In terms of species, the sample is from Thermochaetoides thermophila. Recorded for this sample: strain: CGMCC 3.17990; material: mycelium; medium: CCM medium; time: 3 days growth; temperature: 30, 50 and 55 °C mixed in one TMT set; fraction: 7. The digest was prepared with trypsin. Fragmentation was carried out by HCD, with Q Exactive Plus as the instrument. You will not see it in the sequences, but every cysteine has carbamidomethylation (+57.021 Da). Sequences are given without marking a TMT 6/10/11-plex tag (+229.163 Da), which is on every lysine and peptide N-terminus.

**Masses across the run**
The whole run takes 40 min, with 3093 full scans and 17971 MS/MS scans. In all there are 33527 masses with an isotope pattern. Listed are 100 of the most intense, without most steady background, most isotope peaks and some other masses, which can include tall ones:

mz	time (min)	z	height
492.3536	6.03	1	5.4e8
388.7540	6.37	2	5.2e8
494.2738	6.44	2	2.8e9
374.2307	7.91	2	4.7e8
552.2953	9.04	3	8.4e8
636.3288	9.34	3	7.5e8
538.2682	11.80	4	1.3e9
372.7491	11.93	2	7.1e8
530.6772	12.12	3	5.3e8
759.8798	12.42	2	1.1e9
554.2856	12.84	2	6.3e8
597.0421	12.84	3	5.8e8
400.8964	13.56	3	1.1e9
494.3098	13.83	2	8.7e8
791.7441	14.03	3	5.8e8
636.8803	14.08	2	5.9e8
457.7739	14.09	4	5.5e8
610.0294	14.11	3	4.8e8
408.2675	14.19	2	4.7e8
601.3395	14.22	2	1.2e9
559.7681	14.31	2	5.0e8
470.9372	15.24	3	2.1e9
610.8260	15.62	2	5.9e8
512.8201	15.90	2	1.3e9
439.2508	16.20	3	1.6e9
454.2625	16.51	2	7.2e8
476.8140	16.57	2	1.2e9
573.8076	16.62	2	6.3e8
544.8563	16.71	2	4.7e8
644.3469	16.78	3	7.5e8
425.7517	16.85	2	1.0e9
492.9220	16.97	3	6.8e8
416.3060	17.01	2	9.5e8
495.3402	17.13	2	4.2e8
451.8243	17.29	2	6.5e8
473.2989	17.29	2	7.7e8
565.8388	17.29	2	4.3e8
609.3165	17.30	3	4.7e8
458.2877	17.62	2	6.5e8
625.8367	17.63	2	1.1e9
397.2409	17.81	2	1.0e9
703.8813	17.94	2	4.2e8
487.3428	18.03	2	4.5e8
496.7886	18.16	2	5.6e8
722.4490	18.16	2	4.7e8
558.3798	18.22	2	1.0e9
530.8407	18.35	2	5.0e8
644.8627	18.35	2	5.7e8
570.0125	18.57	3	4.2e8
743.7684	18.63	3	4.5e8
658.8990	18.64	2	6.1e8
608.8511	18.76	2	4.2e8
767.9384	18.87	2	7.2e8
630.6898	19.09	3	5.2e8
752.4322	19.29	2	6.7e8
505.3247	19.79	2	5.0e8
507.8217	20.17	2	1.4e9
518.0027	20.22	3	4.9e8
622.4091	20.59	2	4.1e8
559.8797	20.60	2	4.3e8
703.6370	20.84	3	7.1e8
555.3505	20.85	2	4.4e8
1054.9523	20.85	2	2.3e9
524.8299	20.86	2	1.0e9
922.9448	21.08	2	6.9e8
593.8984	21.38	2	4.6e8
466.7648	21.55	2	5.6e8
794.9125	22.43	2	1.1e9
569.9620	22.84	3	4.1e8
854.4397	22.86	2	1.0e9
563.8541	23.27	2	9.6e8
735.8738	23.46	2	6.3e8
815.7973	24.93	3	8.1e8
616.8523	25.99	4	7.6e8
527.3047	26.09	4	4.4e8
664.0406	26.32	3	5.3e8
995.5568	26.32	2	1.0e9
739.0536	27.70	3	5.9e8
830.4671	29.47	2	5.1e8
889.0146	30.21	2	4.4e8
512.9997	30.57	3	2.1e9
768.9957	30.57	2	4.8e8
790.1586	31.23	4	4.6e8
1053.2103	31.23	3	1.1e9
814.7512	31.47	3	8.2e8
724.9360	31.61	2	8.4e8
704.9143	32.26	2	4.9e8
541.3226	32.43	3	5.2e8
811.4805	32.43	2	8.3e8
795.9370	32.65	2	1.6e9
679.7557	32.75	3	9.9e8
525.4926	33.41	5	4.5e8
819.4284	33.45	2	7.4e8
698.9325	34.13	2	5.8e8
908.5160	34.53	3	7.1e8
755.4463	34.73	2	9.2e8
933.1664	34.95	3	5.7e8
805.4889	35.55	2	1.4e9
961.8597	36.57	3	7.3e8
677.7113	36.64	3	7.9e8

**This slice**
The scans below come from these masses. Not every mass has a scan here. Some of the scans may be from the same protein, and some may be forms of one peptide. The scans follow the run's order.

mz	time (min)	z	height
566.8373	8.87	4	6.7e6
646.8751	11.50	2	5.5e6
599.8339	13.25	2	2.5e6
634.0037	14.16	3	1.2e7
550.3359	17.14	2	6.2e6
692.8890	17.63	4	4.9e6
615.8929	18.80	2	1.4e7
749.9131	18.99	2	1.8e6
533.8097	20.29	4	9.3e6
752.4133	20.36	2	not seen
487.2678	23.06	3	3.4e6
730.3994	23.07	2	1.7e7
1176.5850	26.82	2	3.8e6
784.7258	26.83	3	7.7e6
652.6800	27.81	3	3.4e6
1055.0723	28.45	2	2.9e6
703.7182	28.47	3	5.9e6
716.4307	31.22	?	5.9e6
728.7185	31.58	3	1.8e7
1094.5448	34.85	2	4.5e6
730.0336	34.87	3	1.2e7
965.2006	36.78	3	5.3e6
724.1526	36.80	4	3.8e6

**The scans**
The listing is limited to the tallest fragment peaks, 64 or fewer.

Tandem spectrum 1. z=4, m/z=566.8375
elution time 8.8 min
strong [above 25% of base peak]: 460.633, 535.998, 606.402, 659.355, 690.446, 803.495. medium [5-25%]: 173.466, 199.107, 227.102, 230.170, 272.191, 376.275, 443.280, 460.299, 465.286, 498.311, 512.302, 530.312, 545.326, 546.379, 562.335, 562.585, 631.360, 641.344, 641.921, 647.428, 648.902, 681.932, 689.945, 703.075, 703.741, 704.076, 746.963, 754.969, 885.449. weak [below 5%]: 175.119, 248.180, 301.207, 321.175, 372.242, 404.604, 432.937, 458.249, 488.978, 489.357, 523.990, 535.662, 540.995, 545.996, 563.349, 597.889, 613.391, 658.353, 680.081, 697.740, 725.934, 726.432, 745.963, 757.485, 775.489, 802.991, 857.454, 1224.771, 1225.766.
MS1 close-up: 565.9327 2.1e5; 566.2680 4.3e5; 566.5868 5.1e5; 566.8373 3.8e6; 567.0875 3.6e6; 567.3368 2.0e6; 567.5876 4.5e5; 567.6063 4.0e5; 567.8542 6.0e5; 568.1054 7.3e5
First choice: AAASEPEPAPKPQKR - very high
Protein: Signal recognition particle subunit SRP68 (CTHT_0033730, G0S5V2, Chaetomium thermophilum)
Fragment ions:
175.12 y1
199.11 internal EP-CO
227.10 internal EP
230.17 cleaved tag
301.21 b1
372.24 b2
404.60 y6+++
443.28 b3
460.63 y8+++
512.30 b4-H2O
530.31 b4
536.00 y10+++
562.34 precursor-H2O++++
562.59 precursor-NH3++++
597.89 y6-NH3++
606.40 y6++
631.36 a5
641.34 b5-H2O
641.92 y7++
659.36 b5
681.93 y8-NH3++
690.45 y8++
745.96 y9-H2O++
754.97 y9++
757.49 y4
803.50 y10++
857.45 a7
885.45 b7

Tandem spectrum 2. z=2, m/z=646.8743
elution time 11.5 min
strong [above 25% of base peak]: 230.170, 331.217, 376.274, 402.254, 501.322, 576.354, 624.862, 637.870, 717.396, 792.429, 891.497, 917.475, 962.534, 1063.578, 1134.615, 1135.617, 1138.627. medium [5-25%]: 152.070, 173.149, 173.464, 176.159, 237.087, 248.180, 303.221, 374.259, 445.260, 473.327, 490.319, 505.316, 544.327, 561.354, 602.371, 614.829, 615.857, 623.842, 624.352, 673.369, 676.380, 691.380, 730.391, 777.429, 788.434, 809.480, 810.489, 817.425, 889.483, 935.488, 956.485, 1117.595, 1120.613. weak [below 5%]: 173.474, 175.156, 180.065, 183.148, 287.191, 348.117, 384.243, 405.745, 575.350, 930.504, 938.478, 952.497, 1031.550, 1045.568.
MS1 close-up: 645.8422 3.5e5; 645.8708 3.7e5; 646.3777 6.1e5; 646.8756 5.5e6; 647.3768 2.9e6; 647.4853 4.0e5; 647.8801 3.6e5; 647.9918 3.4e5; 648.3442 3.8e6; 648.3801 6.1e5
First choice: TAVTDAEK - very high
Protein: Uncharacterized protein (CTHT_0051490, G0SDE4, Chaetomium thermophilum)
Fragment ions:
230.17 cleaved tag
303.22 a1
331.22 b1
374.26 a2
376.27 y1
384.24 b2-H2O
402.25 b2
473.33 a3
501.32 b3
505.32 y2
576.35 y3
602.37 b4
637.87 precursor-H2O++
673.37 y4-H2O
691.38 y4
717.40 b5
788.43 b6
792.43 y5
889.48 a7
891.50 y6
917.48 b7
962.53 y7

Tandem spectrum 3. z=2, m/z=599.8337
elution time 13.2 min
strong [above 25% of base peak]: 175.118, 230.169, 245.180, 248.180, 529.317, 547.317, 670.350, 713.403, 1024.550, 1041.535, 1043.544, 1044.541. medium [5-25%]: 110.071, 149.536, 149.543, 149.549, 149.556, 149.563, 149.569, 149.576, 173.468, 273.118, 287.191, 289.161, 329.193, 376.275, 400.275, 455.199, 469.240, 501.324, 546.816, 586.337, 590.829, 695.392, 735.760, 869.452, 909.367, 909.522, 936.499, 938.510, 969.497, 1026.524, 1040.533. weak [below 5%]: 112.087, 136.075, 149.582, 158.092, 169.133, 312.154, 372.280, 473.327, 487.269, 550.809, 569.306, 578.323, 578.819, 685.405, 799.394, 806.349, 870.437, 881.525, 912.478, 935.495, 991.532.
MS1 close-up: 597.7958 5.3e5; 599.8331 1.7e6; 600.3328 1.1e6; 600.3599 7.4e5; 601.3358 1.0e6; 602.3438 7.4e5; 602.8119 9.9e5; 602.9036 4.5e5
First choice: GLEPSPVDR - very high
Protein: glycogenin glucosyltransferase (CTHT_0028360, G0S7J4, Chaetomium thermophilum)
Fragment ions:
112.09 imm. R-NH3
158.09 y1-NH3
175.12 y1
230.17 cleaved tag
273.12 y2-NH3
287.19 b1
312.15 internal PVD
372.28 a2
400.28 b2
469.24 y4-NH3
501.32 a3
529.32 b3
590.83 precursor-H2O++
670.35 y6
685.41 a5
695.39 b5-H2O
713.40 b5
799.39 y7
881.53 a7
909.52 b7
912.48 y8
1024.55 b8

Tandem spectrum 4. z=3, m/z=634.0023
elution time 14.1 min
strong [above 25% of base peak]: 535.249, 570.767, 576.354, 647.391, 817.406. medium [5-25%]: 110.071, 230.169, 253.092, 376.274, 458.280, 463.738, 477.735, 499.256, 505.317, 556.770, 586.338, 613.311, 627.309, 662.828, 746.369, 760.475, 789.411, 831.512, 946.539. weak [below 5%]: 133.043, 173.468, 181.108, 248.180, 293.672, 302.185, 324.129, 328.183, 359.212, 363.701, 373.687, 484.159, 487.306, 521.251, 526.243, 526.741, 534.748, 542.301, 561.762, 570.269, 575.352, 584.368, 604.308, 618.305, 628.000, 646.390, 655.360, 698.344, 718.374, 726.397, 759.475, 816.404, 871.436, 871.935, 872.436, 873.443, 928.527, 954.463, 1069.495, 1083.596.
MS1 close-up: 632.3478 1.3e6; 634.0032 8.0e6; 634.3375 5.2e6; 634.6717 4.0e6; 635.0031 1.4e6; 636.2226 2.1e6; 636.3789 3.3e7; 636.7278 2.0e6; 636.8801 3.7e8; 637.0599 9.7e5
First choice: EVQCAHDALAAEK - very high
Protein: Uncharacterized protein (CTHT_0051490, G0SDE4, Chaetomium thermophilum)
Fragment ions:
110.07 imm. H
133.04 imm. C(cam)
230.17 cleaved tag
253.09 internal HD
324.13 internal AHD
359.21 b1
376.27 y1
458.28 b2
477.74 b6++
484.16 internal CAHD
487.31 y2-H2O
505.32 y2
526.24 b7-H2O++
526.74 b7-NH3++
535.25 b7++
542.30 y8++
561.76 b8-H2O++
570.77 b8++
576.35 y3
586.34 b3
618.31 b9-H2O++
627.31 b9++
628.00 precursor-H2O+++
647.39 y4
662.83 b10++
698.34 b11++
718.37 a4
746.37 b4
760.48 y5
789.41 a5
817.41 b5
831.51 y6
928.53 y7-H2O
946.54 y7
954.46 b6
1069.50 b7
1083.60 y8

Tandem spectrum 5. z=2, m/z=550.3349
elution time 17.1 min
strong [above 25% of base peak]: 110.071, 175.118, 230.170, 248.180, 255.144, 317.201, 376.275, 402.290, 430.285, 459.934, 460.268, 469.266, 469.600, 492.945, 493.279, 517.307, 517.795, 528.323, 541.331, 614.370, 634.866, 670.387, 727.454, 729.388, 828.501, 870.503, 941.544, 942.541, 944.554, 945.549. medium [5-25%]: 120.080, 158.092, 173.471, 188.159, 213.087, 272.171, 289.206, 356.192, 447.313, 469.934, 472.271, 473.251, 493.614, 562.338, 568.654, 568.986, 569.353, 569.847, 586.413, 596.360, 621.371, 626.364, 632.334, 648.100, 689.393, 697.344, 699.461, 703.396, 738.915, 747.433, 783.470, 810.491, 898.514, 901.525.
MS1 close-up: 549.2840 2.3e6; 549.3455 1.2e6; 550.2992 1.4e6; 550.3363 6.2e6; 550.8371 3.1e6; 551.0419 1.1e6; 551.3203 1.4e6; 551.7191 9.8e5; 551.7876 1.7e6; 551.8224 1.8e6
First choice: SIPSITPR - very high
Protein: Uncharacterized protein (CTHT_0051490, G0SDE4, Chaetomium thermophilum)
Fragment ions:
158.09 y1-NH3
175.12 y1
230.17 cleaved tag
255.14 y2-NH3
272.17 y2
289.21 a1
317.20 b1
356.19 y3-NH3
402.29 a2
430.29 b2
541.33 precursor-H2O++
596.36 b4-H2O
614.37 b4
670.39 y6
699.46 a5
727.45 b5
783.47 y7
810.49 b6-H2O
828.50 b6

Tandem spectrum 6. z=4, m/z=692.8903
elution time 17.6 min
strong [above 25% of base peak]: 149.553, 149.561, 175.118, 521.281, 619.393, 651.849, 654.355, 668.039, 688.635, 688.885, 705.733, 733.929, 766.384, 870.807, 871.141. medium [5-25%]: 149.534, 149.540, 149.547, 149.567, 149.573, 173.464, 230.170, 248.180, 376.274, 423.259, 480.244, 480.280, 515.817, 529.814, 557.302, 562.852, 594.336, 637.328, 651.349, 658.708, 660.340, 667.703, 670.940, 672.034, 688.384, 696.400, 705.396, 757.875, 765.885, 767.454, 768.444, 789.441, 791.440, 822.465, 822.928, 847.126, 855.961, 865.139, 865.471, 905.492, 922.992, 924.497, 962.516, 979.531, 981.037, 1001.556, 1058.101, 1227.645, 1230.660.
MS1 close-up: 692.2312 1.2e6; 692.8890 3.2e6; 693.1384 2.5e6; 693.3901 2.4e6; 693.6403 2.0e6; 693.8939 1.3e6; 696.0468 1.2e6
First choice: EKENVEDNDLKLPPGVER - very high
Protein: Deacetylase-like protein (CTHT_0071730, G0SFQ5, Chaetomium thermophilum)
Fragment ions:
175.12 y1
230.17 cleaved tag
423.26 b3++
480.24 internal PPGVE
480.28 b4++
529.81 b5++
557.30 y5
562.85 y8++
594.34 b6++
619.39 y9++
637.33 y6-NH3
651.85 b7++
654.36 y6
668.04 b11+++
688.38 precursor-H2O++++
688.64 precursor-NH3++++
688.89 precursor-NH3++++ isotope
705.73 b12+++
733.93 y11++
757.88 b9-NH3++
766.38 b9++
789.44 b15+++
791.44 y12++
822.47 b16+++
822.93 b10++
855.96 y13++
865.47 b17+++
905.49 y14++
962.52 y15++
1001.56 b11++
1058.10 b12++

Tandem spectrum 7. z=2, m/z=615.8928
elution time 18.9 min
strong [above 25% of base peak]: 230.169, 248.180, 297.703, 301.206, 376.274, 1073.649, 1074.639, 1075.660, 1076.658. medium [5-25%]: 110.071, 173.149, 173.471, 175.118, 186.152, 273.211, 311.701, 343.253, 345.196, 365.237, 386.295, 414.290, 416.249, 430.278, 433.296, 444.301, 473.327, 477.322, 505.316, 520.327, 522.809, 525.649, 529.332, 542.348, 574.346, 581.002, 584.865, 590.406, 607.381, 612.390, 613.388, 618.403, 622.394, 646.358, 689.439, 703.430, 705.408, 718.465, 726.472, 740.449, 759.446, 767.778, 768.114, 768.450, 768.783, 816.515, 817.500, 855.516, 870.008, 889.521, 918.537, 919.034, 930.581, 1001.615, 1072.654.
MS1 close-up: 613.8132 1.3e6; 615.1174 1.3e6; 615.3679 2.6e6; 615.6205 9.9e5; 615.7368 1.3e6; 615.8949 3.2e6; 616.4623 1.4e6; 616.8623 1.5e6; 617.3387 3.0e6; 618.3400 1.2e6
First choice: ALQAIEK - low; or AIQALEK - very low
The I/L forms fit the peaks equally well.
Protein: Uncharacterized protein (CTHT_0054110, G0SBM5, Chaetomium thermophilum)
Fragment ions (first sequence):
230.17 cleaved tag
273.21 a1
301.21 b1
376.27 y1
386.30 a2
414.29 b2
505.32 y2
542.35 b3
607.38 precursor-NH3++
613.39 b4
618.40 y3
689.44 y4
726.47 b5
817.50 y5
855.52 b6
930.58 y6

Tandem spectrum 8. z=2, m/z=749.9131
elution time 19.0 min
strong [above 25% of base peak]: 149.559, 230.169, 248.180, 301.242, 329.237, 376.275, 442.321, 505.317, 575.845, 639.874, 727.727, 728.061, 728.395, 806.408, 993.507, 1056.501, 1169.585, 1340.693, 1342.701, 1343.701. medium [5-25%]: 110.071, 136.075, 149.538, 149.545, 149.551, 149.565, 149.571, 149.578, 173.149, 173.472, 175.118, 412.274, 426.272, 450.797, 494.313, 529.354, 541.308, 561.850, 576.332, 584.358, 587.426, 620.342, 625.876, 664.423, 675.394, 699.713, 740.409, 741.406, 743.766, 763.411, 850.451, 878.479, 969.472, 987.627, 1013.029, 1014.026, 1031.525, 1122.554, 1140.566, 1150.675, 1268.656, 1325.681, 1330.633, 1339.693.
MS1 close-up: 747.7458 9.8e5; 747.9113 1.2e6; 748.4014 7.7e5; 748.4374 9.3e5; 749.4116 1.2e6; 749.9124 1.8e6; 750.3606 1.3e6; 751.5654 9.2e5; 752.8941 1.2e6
First choice: VLSYGEDEK with an M+1 precursor - very high
Protein: glycogenin glucosyltransferase (CTHT_0028360, G0S7J4, Chaetomium thermophilum)
Fragment ions:
136.08 imm. Y
230.17 cleaved tag
301.24 a1
329.24 b1
376.28 y1
442.32 b2
505.32 y2
529.35 b3
620.34 y3
740.41 precursor-H2O++
806.41 y5
878.48 b6
969.47 y6
993.51 b7
1056.50 y7
1122.55 b8
1169.59 y8

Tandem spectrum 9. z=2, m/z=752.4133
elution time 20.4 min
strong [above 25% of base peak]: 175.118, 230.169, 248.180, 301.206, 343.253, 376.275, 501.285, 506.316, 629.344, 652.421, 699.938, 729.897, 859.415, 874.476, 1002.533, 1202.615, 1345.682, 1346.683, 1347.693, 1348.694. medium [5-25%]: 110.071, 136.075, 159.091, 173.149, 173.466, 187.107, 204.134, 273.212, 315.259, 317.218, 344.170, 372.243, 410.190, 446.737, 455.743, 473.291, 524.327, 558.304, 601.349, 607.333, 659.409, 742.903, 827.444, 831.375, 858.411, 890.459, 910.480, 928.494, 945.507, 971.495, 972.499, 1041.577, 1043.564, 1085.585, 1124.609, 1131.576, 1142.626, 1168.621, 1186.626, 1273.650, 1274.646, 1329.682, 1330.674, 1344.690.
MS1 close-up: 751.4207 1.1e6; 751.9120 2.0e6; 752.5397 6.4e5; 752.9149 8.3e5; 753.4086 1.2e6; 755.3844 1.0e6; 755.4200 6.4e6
First choice: AAEGAPTTLTWR with an M+1 precursor - very high
Protein: Signal recognition particle subunit SRP68 (CTHT_0033730, G0S5V2, Chaetomium thermophilum)
Fragment ions:
159.09 imm. W
175.12 y1
230.17 cleaved tag
273.21 a1
301.21 b1
344.17 y2-NH3
372.24 b2
473.29 a3
501.29 b3
558.30 b4
601.35 a5
629.34 b5
742.90 precursor-H2O++
827.44 b7
874.48 y7
910.48 b8-H2O
928.49 b8
945.51 y8
1002.53 y9
1041.58 b9
1124.61 b10-H2O
1131.58 y10
1142.63 b10
1202.62 y11

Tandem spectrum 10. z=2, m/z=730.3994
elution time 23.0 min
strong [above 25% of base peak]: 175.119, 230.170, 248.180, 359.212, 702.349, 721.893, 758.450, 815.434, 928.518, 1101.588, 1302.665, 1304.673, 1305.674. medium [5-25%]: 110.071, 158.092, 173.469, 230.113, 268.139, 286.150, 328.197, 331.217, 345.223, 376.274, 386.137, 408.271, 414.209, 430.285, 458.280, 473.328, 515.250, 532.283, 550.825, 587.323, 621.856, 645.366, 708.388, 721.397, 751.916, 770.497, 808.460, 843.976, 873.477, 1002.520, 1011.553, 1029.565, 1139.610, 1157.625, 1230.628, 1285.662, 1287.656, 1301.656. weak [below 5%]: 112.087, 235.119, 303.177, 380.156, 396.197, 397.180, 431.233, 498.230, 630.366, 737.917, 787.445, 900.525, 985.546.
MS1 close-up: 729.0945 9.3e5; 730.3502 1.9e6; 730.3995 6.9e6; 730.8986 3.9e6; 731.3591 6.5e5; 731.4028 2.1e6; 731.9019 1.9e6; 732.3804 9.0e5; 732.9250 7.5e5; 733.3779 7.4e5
First choice: EVEDLLTQQR - very high
Protein: Signal recognition particle 54 kDa protein (CTHT_0050420, G0SD15, Chaetomium thermophilum)
Fragment ions:
112.09 imm. R-NH3
158.09 y1-NH3
175.12 y1
230.11 internal TQ
230.17 cleaved tag
286.15 y2-NH3
303.18 y2
331.22 a1
359.21 b1
414.21 y3-NH3
430.29 a2
431.23 y3
458.28 b2
532.28 y4
587.32 b3
645.37 y5
702.35 b4
721.40 precursor-H2O++
721.89 precursor-NH3++
758.45 y6
815.43 b5
873.48 y7
900.53 a6
928.52 b6
1002.52 y8
1011.55 b7-H2O
1029.57 b7
1101.59 y9
1139.61 b8-H2O
1157.63 b8

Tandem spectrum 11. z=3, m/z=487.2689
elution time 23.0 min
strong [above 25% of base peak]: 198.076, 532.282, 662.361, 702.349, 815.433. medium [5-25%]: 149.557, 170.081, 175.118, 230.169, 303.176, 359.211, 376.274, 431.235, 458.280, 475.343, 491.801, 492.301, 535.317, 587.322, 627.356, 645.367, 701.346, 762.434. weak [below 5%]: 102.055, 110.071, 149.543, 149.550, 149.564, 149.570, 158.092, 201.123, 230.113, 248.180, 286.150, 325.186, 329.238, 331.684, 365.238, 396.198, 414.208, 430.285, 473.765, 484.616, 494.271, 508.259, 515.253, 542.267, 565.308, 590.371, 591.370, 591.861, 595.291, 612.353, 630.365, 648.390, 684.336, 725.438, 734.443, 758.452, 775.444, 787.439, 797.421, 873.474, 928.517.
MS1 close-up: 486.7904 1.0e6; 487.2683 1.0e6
The same neutral mass as scan 10, in a different charge state and at about the same time. Recurring here: scan 10's b6, y1, y2, y3, y4, y5, y6 and y7.
First choice: EVEDLLTQQR - very high
Protein: Signal recognition particle 54 kDa protein (CTHT_0050420, G0SD15, Chaetomium thermophilum)
Fragment ions:
102.06 imm. E
158.09 y1-NH3
175.12 y1
230.11 internal TQ
230.17 cleaved tag
286.15 y2-NH3
303.18 y2
359.21 b1
414.21 y3-NH3
430.29 a2
431.24 y3
458.28 b2
515.25 y4-NH3
532.28 y4
587.32 b3
627.36 y5-H2O
645.37 y5
684.34 b4-H2O
702.35 b4
758.45 y6
787.44 a5
797.42 b5-H2O
815.43 b5
873.47 y7
928.52 b6

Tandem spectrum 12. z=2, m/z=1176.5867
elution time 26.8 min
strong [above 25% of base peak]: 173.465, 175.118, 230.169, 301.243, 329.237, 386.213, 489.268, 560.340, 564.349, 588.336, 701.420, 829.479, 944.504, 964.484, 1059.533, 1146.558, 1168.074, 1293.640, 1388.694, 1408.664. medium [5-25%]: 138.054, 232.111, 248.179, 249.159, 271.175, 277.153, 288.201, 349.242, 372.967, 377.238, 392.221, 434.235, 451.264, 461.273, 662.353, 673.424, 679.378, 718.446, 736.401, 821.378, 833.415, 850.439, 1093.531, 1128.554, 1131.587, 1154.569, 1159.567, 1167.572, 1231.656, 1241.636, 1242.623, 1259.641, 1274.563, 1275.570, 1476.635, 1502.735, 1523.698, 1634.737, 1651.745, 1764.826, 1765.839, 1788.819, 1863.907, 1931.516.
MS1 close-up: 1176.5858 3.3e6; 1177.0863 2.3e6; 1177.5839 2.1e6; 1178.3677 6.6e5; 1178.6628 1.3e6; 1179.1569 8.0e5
First choice: VCVLQDDSIENNGDLYIR - very high
Protein: Putative transcriptional repressor protein (CTHT_0070220, G0SHJ3, Chaetomium thermophilum)
Fragment ions:
175.12 y1
230.17 cleaved tag
249.16 internal LY-CO
271.18 y2-NH3
277.15 internal LY
288.20 y2
301.24 a1
329.24 b1
434.24 y3-NH3
451.26 y3
461.27 a2
489.27 b2
560.34 a3
564.35 y4
588.34 b3
662.35 y5-NH3
673.42 a4
679.38 y5
701.42 b4
736.40 y6
829.48 b5
833.42 y7-NH3
850.44 y7
944.50 b6
964.48 y8
1059.53 b7
1093.53 y9
1128.55 b8-H2O
1146.56 b8
1167.57 precursor-H2O++
1168.07 precursor-NH3++
1231.66 a9
1241.64 b9-H2O
1242.62 b9-NH3
1259.64 b9
1293.64 y11
1388.69 b10
1408.66 y12
1502.74 b11
1523.70 y13
1634.74 y14-NH3
1651.75 y14
1764.83 y15
1765.84 y15 isotope
1788.82 b14
1863.91 y16

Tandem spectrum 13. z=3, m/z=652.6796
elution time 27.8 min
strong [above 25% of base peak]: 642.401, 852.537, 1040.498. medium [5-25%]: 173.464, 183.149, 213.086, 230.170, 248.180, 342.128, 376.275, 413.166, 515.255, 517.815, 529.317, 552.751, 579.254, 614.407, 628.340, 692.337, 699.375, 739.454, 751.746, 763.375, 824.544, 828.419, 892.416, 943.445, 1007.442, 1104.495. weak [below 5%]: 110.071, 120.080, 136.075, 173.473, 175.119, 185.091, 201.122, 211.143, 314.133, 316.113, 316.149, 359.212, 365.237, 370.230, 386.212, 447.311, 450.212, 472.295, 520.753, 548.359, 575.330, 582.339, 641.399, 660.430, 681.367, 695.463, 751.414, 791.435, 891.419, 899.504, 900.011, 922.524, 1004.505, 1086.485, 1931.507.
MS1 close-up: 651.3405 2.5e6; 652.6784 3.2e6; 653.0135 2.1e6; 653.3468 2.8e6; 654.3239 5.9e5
First choice: ELGLPIPDEAIEQM[Oxidation]R - very high
Protein: Adenylosuccinate lyase (CTHT_0024020, G0S543, Chaetomium thermophilum)
Fragment ions:
175.12 y1
183.15 internal LP-CO
185.09 internal PD-CO
211.14 internal LP
213.09 internal PD
230.17 cleaved tag
316.11 internal DEA
342.13 internal PDE
359.21 b1
386.21 y3-CH4SO
413.17 internal PDEA
450.21 y3
472.30 b2
515.26 y4-CH4SO
520.75 y9-CH4SO++
529.32 b3
552.75 y9++
579.25 y4
614.41 a4
628.34 y5-CH4SO
642.40 b4
692.34 y5
699.38 y6-CH4SO
739.45 b5
763.38 y6
824.54 a6
828.42 y7-CH4SO
852.54 b6
892.42 y7
943.45 y8-CH4SO
1007.44 y8
1040.50 y9-CH4SO
1086.49 y9-H2O
1104.50 y9

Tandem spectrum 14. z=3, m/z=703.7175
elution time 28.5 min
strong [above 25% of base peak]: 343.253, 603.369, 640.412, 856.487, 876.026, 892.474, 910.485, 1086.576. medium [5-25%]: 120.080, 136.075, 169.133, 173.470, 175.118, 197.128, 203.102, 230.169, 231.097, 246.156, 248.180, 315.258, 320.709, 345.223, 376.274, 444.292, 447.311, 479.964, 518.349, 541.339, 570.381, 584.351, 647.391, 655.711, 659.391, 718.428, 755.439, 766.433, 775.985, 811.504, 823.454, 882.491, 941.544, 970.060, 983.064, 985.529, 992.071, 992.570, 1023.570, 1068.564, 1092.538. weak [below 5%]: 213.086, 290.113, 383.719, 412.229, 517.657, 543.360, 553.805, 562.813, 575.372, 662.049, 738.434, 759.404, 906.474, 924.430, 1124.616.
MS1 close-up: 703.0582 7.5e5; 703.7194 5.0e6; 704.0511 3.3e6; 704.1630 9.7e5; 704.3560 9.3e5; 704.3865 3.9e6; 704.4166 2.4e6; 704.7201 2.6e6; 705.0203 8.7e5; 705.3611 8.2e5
First choice: IPYYGSLTETDPVVVAR - very high
Protein: Signal recognition particle 54 kDa protein (CTHT_0050420, G0SD15, Chaetomium thermophilum)
Fragment ions:
136.08 imm. Y
169.13 internal PV-CO
175.12 y1
197.13 internal PV
203.10 internal TE-CO
213.09 internal DP
230.17 cleaved tag
231.10 internal TE
246.16 y2
315.26 a1
320.71 y6++
343.25 b1
345.22 y3
444.29 y4
543.36 y5
575.37 a3
603.37 b3
640.41 y6
738.43 a4
755.44 y7
766.43 b4
823.45 b5
856.49 y8
882.49 a6
892.47 b6-H2O
910.49 b6
985.53 y9
1023.57 b7
1068.56 y10-H2O
1086.58 y10
1124.62 b8

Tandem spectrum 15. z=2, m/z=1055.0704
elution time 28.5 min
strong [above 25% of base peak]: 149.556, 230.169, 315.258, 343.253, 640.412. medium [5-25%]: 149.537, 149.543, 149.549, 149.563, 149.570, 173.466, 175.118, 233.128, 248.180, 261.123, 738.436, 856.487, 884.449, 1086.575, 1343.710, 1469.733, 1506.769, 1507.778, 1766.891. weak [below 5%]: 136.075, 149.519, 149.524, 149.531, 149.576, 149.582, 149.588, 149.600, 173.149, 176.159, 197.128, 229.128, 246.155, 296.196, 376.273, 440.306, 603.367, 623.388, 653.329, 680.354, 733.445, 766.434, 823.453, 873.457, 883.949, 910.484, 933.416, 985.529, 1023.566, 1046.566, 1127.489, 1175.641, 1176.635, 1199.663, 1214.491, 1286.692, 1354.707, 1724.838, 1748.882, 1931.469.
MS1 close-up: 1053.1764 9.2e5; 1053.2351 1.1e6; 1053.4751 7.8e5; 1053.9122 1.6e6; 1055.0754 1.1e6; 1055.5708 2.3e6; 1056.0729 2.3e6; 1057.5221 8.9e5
The same neutral mass as scan 14, at another charge and at about the same time. Recurring here: that scan's b6, b7, y1, y2, y6, y8, y9 and y10.
First choice: IPYYGSLTETDPVVVAR - very high
Protein: Signal recognition particle 54 kDa protein (CTHT_0050420, G0SD15, Chaetomium thermophilum)
Fragment ions:
136.08 imm. Y
175.12 y1
197.13 internal PV
229.13 y2-NH3
230.17 cleaved tag
233.13 internal PY-CO
246.16 y2
261.12 internal PY
296.20 internal PVV
315.26 a1
343.25 b1
440.31 b2
603.37 b3
623.39 y6-NH3
640.41 y6
738.44 a4
766.43 b4
823.45 b5
856.49 y8
883.95 y16++
884.45 y16++ isotope
910.48 b6
985.53 y9
1023.57 b7
1046.57 precursor-NH3++
1086.58 y10
1199.66 y11
1286.69 y12
1343.71 y13
1354.71 b10
1469.73 b11
1506.77 y14
1507.78 y14 isotope
1748.88 y16-H2O
1766.89 y16

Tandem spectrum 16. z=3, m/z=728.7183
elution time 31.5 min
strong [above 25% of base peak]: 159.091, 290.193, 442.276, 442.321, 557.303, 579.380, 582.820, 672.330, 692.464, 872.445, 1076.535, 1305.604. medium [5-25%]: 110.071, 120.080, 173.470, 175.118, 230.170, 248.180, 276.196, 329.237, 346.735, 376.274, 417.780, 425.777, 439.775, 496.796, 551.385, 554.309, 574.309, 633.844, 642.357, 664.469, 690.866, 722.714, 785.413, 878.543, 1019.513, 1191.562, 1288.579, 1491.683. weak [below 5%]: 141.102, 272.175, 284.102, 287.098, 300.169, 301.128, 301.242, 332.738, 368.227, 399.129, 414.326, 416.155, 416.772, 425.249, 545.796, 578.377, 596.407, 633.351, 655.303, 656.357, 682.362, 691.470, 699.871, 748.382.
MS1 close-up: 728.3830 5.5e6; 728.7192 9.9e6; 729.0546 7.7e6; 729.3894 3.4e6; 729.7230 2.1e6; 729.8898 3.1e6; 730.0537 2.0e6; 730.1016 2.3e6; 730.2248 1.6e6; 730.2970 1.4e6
First choice: VLHLWNDGFSIDDGPLR with an M+1 precursor - very high
Protein: UBX domain-containing protein (CTHT_0069140, G0SH90, Chaetomium thermophilum)
Fragment ions:
110.07 imm. H
120.08 imm. F
159.09 imm. W
175.12 y1
230.17 cleaved tag
272.18 internal LW-CO
287.10 internal NDG
290.19 b3++
300.17 internal LW
301.13 internal WN
301.24 a1
329.24 b1
346.74 b4++
368.23 y3-NH3
414.33 a2
416.16 internal WND
425.25 y4-NH3
439.78 b5++
442.28 y4
442.32 b2
496.80 b6++
545.80 b7-NH3++
551.39 a3
554.31 b7++
557.30 y5
574.31 b8-NH3++
579.38 b3
582.82 b8++
655.30 y6-NH3
656.36 b9++
664.47 a4
672.33 y6
690.87 b10-H2O++
692.46 b4
699.87 b10++
722.71 precursor-NH3+++
785.41 y7
872.45 y8
878.54 b5
1019.51 y9
1076.54 y10
1191.56 y11
1288.58 y12-NH3
1305.60 y12
1491.68 y13

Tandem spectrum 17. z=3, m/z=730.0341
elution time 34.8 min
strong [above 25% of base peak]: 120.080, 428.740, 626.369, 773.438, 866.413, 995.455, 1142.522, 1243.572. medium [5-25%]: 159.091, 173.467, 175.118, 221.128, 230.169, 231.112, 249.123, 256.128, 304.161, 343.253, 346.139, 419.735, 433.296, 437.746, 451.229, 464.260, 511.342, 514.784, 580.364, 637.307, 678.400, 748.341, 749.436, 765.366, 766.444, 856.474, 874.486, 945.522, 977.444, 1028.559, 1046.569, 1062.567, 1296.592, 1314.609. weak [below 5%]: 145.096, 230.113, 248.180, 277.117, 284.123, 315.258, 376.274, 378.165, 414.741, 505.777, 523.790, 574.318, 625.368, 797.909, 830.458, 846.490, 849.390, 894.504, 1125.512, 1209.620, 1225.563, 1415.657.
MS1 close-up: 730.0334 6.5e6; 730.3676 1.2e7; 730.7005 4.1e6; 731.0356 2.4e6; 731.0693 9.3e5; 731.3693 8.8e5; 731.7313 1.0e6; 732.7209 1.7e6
First choice: LPADFTATFETQWFER - very high
Protein: Adenylosuccinate lyase (CTHT_0024020, G0S543, Chaetomium thermophilum)
Fragment ions:
120.08 imm. F
159.09 imm. W
175.12 y1
221.13 internal FT-CO
230.11 internal TQ
230.17 cleaved tag
231.11 internal FT-H2O
249.12 internal FT
277.12 internal FE
284.12 internal PAD
304.16 y2
315.26 a1
343.25 b1
378.17 internal TFE
451.23 y3
511.34 b3
626.37 b4
637.31 y4
748.34 y5-NH3
765.37 y5
773.44 b5
846.49 a6
849.39 y6-NH3
856.47 b6-H2O
866.41 y6
874.49 b6
945.52 b7
977.44 y7-H2O
995.46 y7
1028.56 b8-H2O
1046.57 b8
1142.52 y8
1225.56 y9-H2O
1243.57 y9
1296.59 y10-H2O
1314.61 y10
1415.66 y11

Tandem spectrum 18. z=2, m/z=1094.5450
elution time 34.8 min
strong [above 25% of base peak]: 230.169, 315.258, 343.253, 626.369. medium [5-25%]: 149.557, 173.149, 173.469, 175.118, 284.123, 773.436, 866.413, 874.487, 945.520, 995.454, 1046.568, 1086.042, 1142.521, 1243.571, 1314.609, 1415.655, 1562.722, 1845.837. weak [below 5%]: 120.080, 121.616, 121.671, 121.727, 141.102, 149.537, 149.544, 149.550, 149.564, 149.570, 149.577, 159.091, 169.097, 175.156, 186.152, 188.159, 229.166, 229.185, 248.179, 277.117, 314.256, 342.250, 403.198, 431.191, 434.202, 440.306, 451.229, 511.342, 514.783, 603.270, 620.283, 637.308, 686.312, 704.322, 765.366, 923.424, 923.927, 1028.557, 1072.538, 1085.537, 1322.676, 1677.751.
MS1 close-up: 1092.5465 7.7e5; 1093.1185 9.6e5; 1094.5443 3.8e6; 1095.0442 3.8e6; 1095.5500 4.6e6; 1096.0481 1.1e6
Same neutral mass as scan 17, in a different charge state and at about the same time. Shared peaks include that scan's y4, y5, y6, y7, y8, y9, y10 and y11.
First choice: LPADFTATFETQWFER - very high
Protein: Adenylosuccinate lyase (CTHT_0024020, G0S543, Chaetomium thermophilum)
Fragment ions:
120.08 imm. F
141.10 internal PA-CO
159.09 imm. W
169.10 internal PA
175.12 y1
230.17 cleaved tag
277.12 internal FE
284.12 internal PAD
315.26 a1
343.25 b1
431.19 internal PADF
434.20 y3-NH3
440.31 b2
451.23 y3
511.34 b3
620.28 y4-NH3
626.37 b4
637.31 y4
765.37 y5
773.44 b5
866.41 y6
874.49 b6
923.42 y15++
923.93 y15++ isotope
945.52 b7
995.45 y7
1028.56 b8-H2O
1046.57 b8
1085.54 precursor-H2O++
1086.04 precursor-NH3++
1142.52 y8
1243.57 y9
1314.61 y10
1322.68 b10
1415.66 y11
1562.72 y12
1677.75 y13
1845.84 y15

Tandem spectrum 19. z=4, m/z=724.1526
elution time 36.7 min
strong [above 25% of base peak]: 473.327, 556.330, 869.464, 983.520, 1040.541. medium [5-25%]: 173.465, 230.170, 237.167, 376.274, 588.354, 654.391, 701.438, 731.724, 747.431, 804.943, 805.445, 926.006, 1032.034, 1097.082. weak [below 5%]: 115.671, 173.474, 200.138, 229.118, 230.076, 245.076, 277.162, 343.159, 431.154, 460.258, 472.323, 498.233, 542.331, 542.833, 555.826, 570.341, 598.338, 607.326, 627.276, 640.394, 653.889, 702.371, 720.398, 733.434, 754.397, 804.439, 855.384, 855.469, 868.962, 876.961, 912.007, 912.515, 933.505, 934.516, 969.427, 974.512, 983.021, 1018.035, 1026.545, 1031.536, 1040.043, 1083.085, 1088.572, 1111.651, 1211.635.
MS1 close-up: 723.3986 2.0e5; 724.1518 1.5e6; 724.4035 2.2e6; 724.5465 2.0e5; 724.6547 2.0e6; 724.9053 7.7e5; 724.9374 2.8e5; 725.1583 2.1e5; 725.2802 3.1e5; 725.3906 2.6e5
First choice: TEFFKPVWDEIDNLLDPK - very high
Protein: Adenylosuccinate lyase (CTHT_0024020, G0S543, Chaetomium thermophilum)
Fragment ions:
229.12 internal ID
230.08 internal DN
230.17 cleaved tag
237.17 y2++
245.08 internal DE
343.16 internal IDN
376.27 y1
431.15 internal WDE
460.26 b2
473.33 y2
498.23 internal PVWD
556.33 b5++
570.34 y3-H2O
588.35 y3
607.33 b3
627.28 internal PVWDE
654.39 b7++
701.44 y4
747.43 b8++
754.40 b4
804.94 b9++
805.45 b9++ isotope
869.46 b10++
926.01 b11++
974.51 b12-H2O++
983.52 b12++
1031.54 b13-H2O++
1032.03 b13-NH3++
1040.54 b13++
1088.57 b14-NH3++
1097.08 b14++
1111.65 b5

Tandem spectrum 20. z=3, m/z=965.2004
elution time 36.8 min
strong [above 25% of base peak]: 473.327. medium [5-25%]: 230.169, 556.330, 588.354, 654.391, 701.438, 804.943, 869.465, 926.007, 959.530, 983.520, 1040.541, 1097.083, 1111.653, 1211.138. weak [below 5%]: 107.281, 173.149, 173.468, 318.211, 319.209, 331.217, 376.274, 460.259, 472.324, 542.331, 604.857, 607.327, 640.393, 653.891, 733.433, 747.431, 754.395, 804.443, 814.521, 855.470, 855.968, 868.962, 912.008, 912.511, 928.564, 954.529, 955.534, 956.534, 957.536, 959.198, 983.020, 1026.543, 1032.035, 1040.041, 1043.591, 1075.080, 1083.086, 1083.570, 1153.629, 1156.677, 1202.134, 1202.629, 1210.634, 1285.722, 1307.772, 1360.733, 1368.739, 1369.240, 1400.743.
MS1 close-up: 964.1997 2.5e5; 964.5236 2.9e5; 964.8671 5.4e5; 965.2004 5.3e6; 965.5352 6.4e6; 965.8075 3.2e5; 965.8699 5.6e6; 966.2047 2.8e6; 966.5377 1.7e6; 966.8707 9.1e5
Same neutral mass as scan 19, at another charge and at about the same time. Recurring here: scan 19's b11++, b12++, b13++, b14++, y1, y2, y3 and y4.
First choice: TEFFKPVWDEIDNLLDPK - very high
Protein: Adenylosuccinate lyase (CTHT_0024020, G0S543, Chaetomium thermophilum)
Fragment ions:
230.17 cleaved tag
331.22 b1
376.27 y1
460.26 b2
473.33 y2
556.33 b5++
588.35 y3
604.86 b6++
607.33 b3
654.39 b7++
701.44 y4
747.43 b8++
754.40 b4
804.94 b9++
814.52 y5
869.47 b10++
926.01 b11++
928.56 y6
959.20 precursor-H2O+++
959.53 precursor-NH3+++
983.52 b12++
1032.04 b13-NH3++
1040.54 b13++
1043.59 y7
1097.08 b14++
1111.65 b5
1153.63 b15++
1156.68 y8
1202.13 b16-H2O++
1202.63 b16-NH3++
1211.14 b16++
1285.72 y9
1307.77 b7
1400.74 y10

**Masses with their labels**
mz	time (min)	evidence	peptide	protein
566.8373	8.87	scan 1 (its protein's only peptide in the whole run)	AAASEPEPAPKPQKR	Signal recognition particle subunit SRP68 (G0S5V2) (rests on one peptide)
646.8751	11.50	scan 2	TAVTDAEK	Uncharacterized protein (G0SDE4)
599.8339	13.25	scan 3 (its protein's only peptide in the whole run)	GLEPSPVDR	glycogenin glucosyltransferase (G0S7J4) (rests on one peptide)
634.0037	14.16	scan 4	EVQCAHDALAAEK	Uncharacterized protein (G0SDE4)
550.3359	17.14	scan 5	SIPSITPR	Uncharacterized protein (G0SDE4)
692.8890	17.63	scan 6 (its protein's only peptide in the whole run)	EKENVEDNDLKLPPGVER	Deacetylase-like protein (G0SFQ5) (rests on one peptide)
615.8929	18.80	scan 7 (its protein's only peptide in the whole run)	ALQAIEK (I or L uncertain)	Uncharacterized protein (G0SBM5) (rests on one peptide)
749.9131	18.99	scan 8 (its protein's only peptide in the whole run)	VLSYGEDEK with an M+1 precursor	glycogenin glucosyltransferase (G0S7J4) (rests on one peptide)
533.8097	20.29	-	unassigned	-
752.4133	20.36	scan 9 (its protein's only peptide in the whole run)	AAEGAPTTLTWR with an M+1 precursor	Signal recognition particle subunit SRP68 (G0S5V2) (rests on one peptide)
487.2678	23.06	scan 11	EVEDLLTQQR	Signal recognition particle 54 kDa protein (G0SD15)
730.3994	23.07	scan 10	EVEDLLTQQR	Signal recognition particle 54 kDa protein (G0SD15)
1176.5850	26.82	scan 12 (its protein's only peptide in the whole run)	VCVLQDDSIENNGDLYIR	Putative transcriptional repressor protein (G0SHJ3) (rests on one peptide)
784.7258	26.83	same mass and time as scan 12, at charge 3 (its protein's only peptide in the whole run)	VCVLQDDSIENNGDLYIR	Putative transcriptional repressor protein (G0SHJ3) (rests on one peptide)
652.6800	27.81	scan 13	ELGLPIPDEAIEQM[Oxidation]R	Adenylosuccinate lyase (G0S543)
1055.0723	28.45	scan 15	IPYYGSLTETDPVVVAR	Signal recognition particle 54 kDa protein (G0SD15)
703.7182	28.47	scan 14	IPYYGSLTETDPVVVAR	Signal recognition particle 54 kDa protein (G0SD15)
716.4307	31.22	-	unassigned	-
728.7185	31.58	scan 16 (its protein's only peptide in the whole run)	VLHLWNDGFSIDDGPLR with an M+1 precursor	UBX domain-containing protein (G0SH90) (rests on one peptide)
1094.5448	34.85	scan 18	LPADFTATFETQWFER	Adenylosuccinate lyase (G0S543)
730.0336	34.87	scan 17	LPADFTATFETQWFER	Adenylosuccinate lyase (G0S543)
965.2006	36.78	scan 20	TEFFKPVWDEIDNLLDPK	Adenylosuccinate lyase (G0S543)
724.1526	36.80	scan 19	TEFFKPVWDEIDNLLDPK	Adenylosuccinate lyase (G0S543)

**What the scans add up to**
- Scans 1 and 9: 2 peptides of Signal recognition particle subunit SRP68 (CTHT_0033730, G0S5V2, Chaetomium thermophilum). These scans cover residues 243-254 and 607-621 of its 628 residues.
- Scans 2, 4 and 5: 3 peptides of Uncharacterized protein (CTHT_0051490, G0SDE4, Chaetomium thermophilum). These scans cover residues 345-352, 384-391 and 402-414 of its 1301 residues.
- Scans 3 and 8: 2 peptides of glycogenin glucosyltransferase (CTHT_0028360, G0S7J4, Chaetomium thermophilum). These scans cover residues 516-524 and 608-616 of its 682 residues.
- Scans 10, 11, 14 and 15: 2 peptides of Signal recognition particle 54 kDa protein (CTHT_0050420, G0SD15, Chaetomium thermophilum). These scans cover residues 157-173 and 412-421 of its 514 residues.
- Scans 13, 17, 18, 19 and 20: 3 peptides of Adenylosuccinate lyase (CTHT_0024020, G0S543, Chaetomium thermophilum). These scans cover residues 46-60, 310-325 and 426-443 of its 482 residues.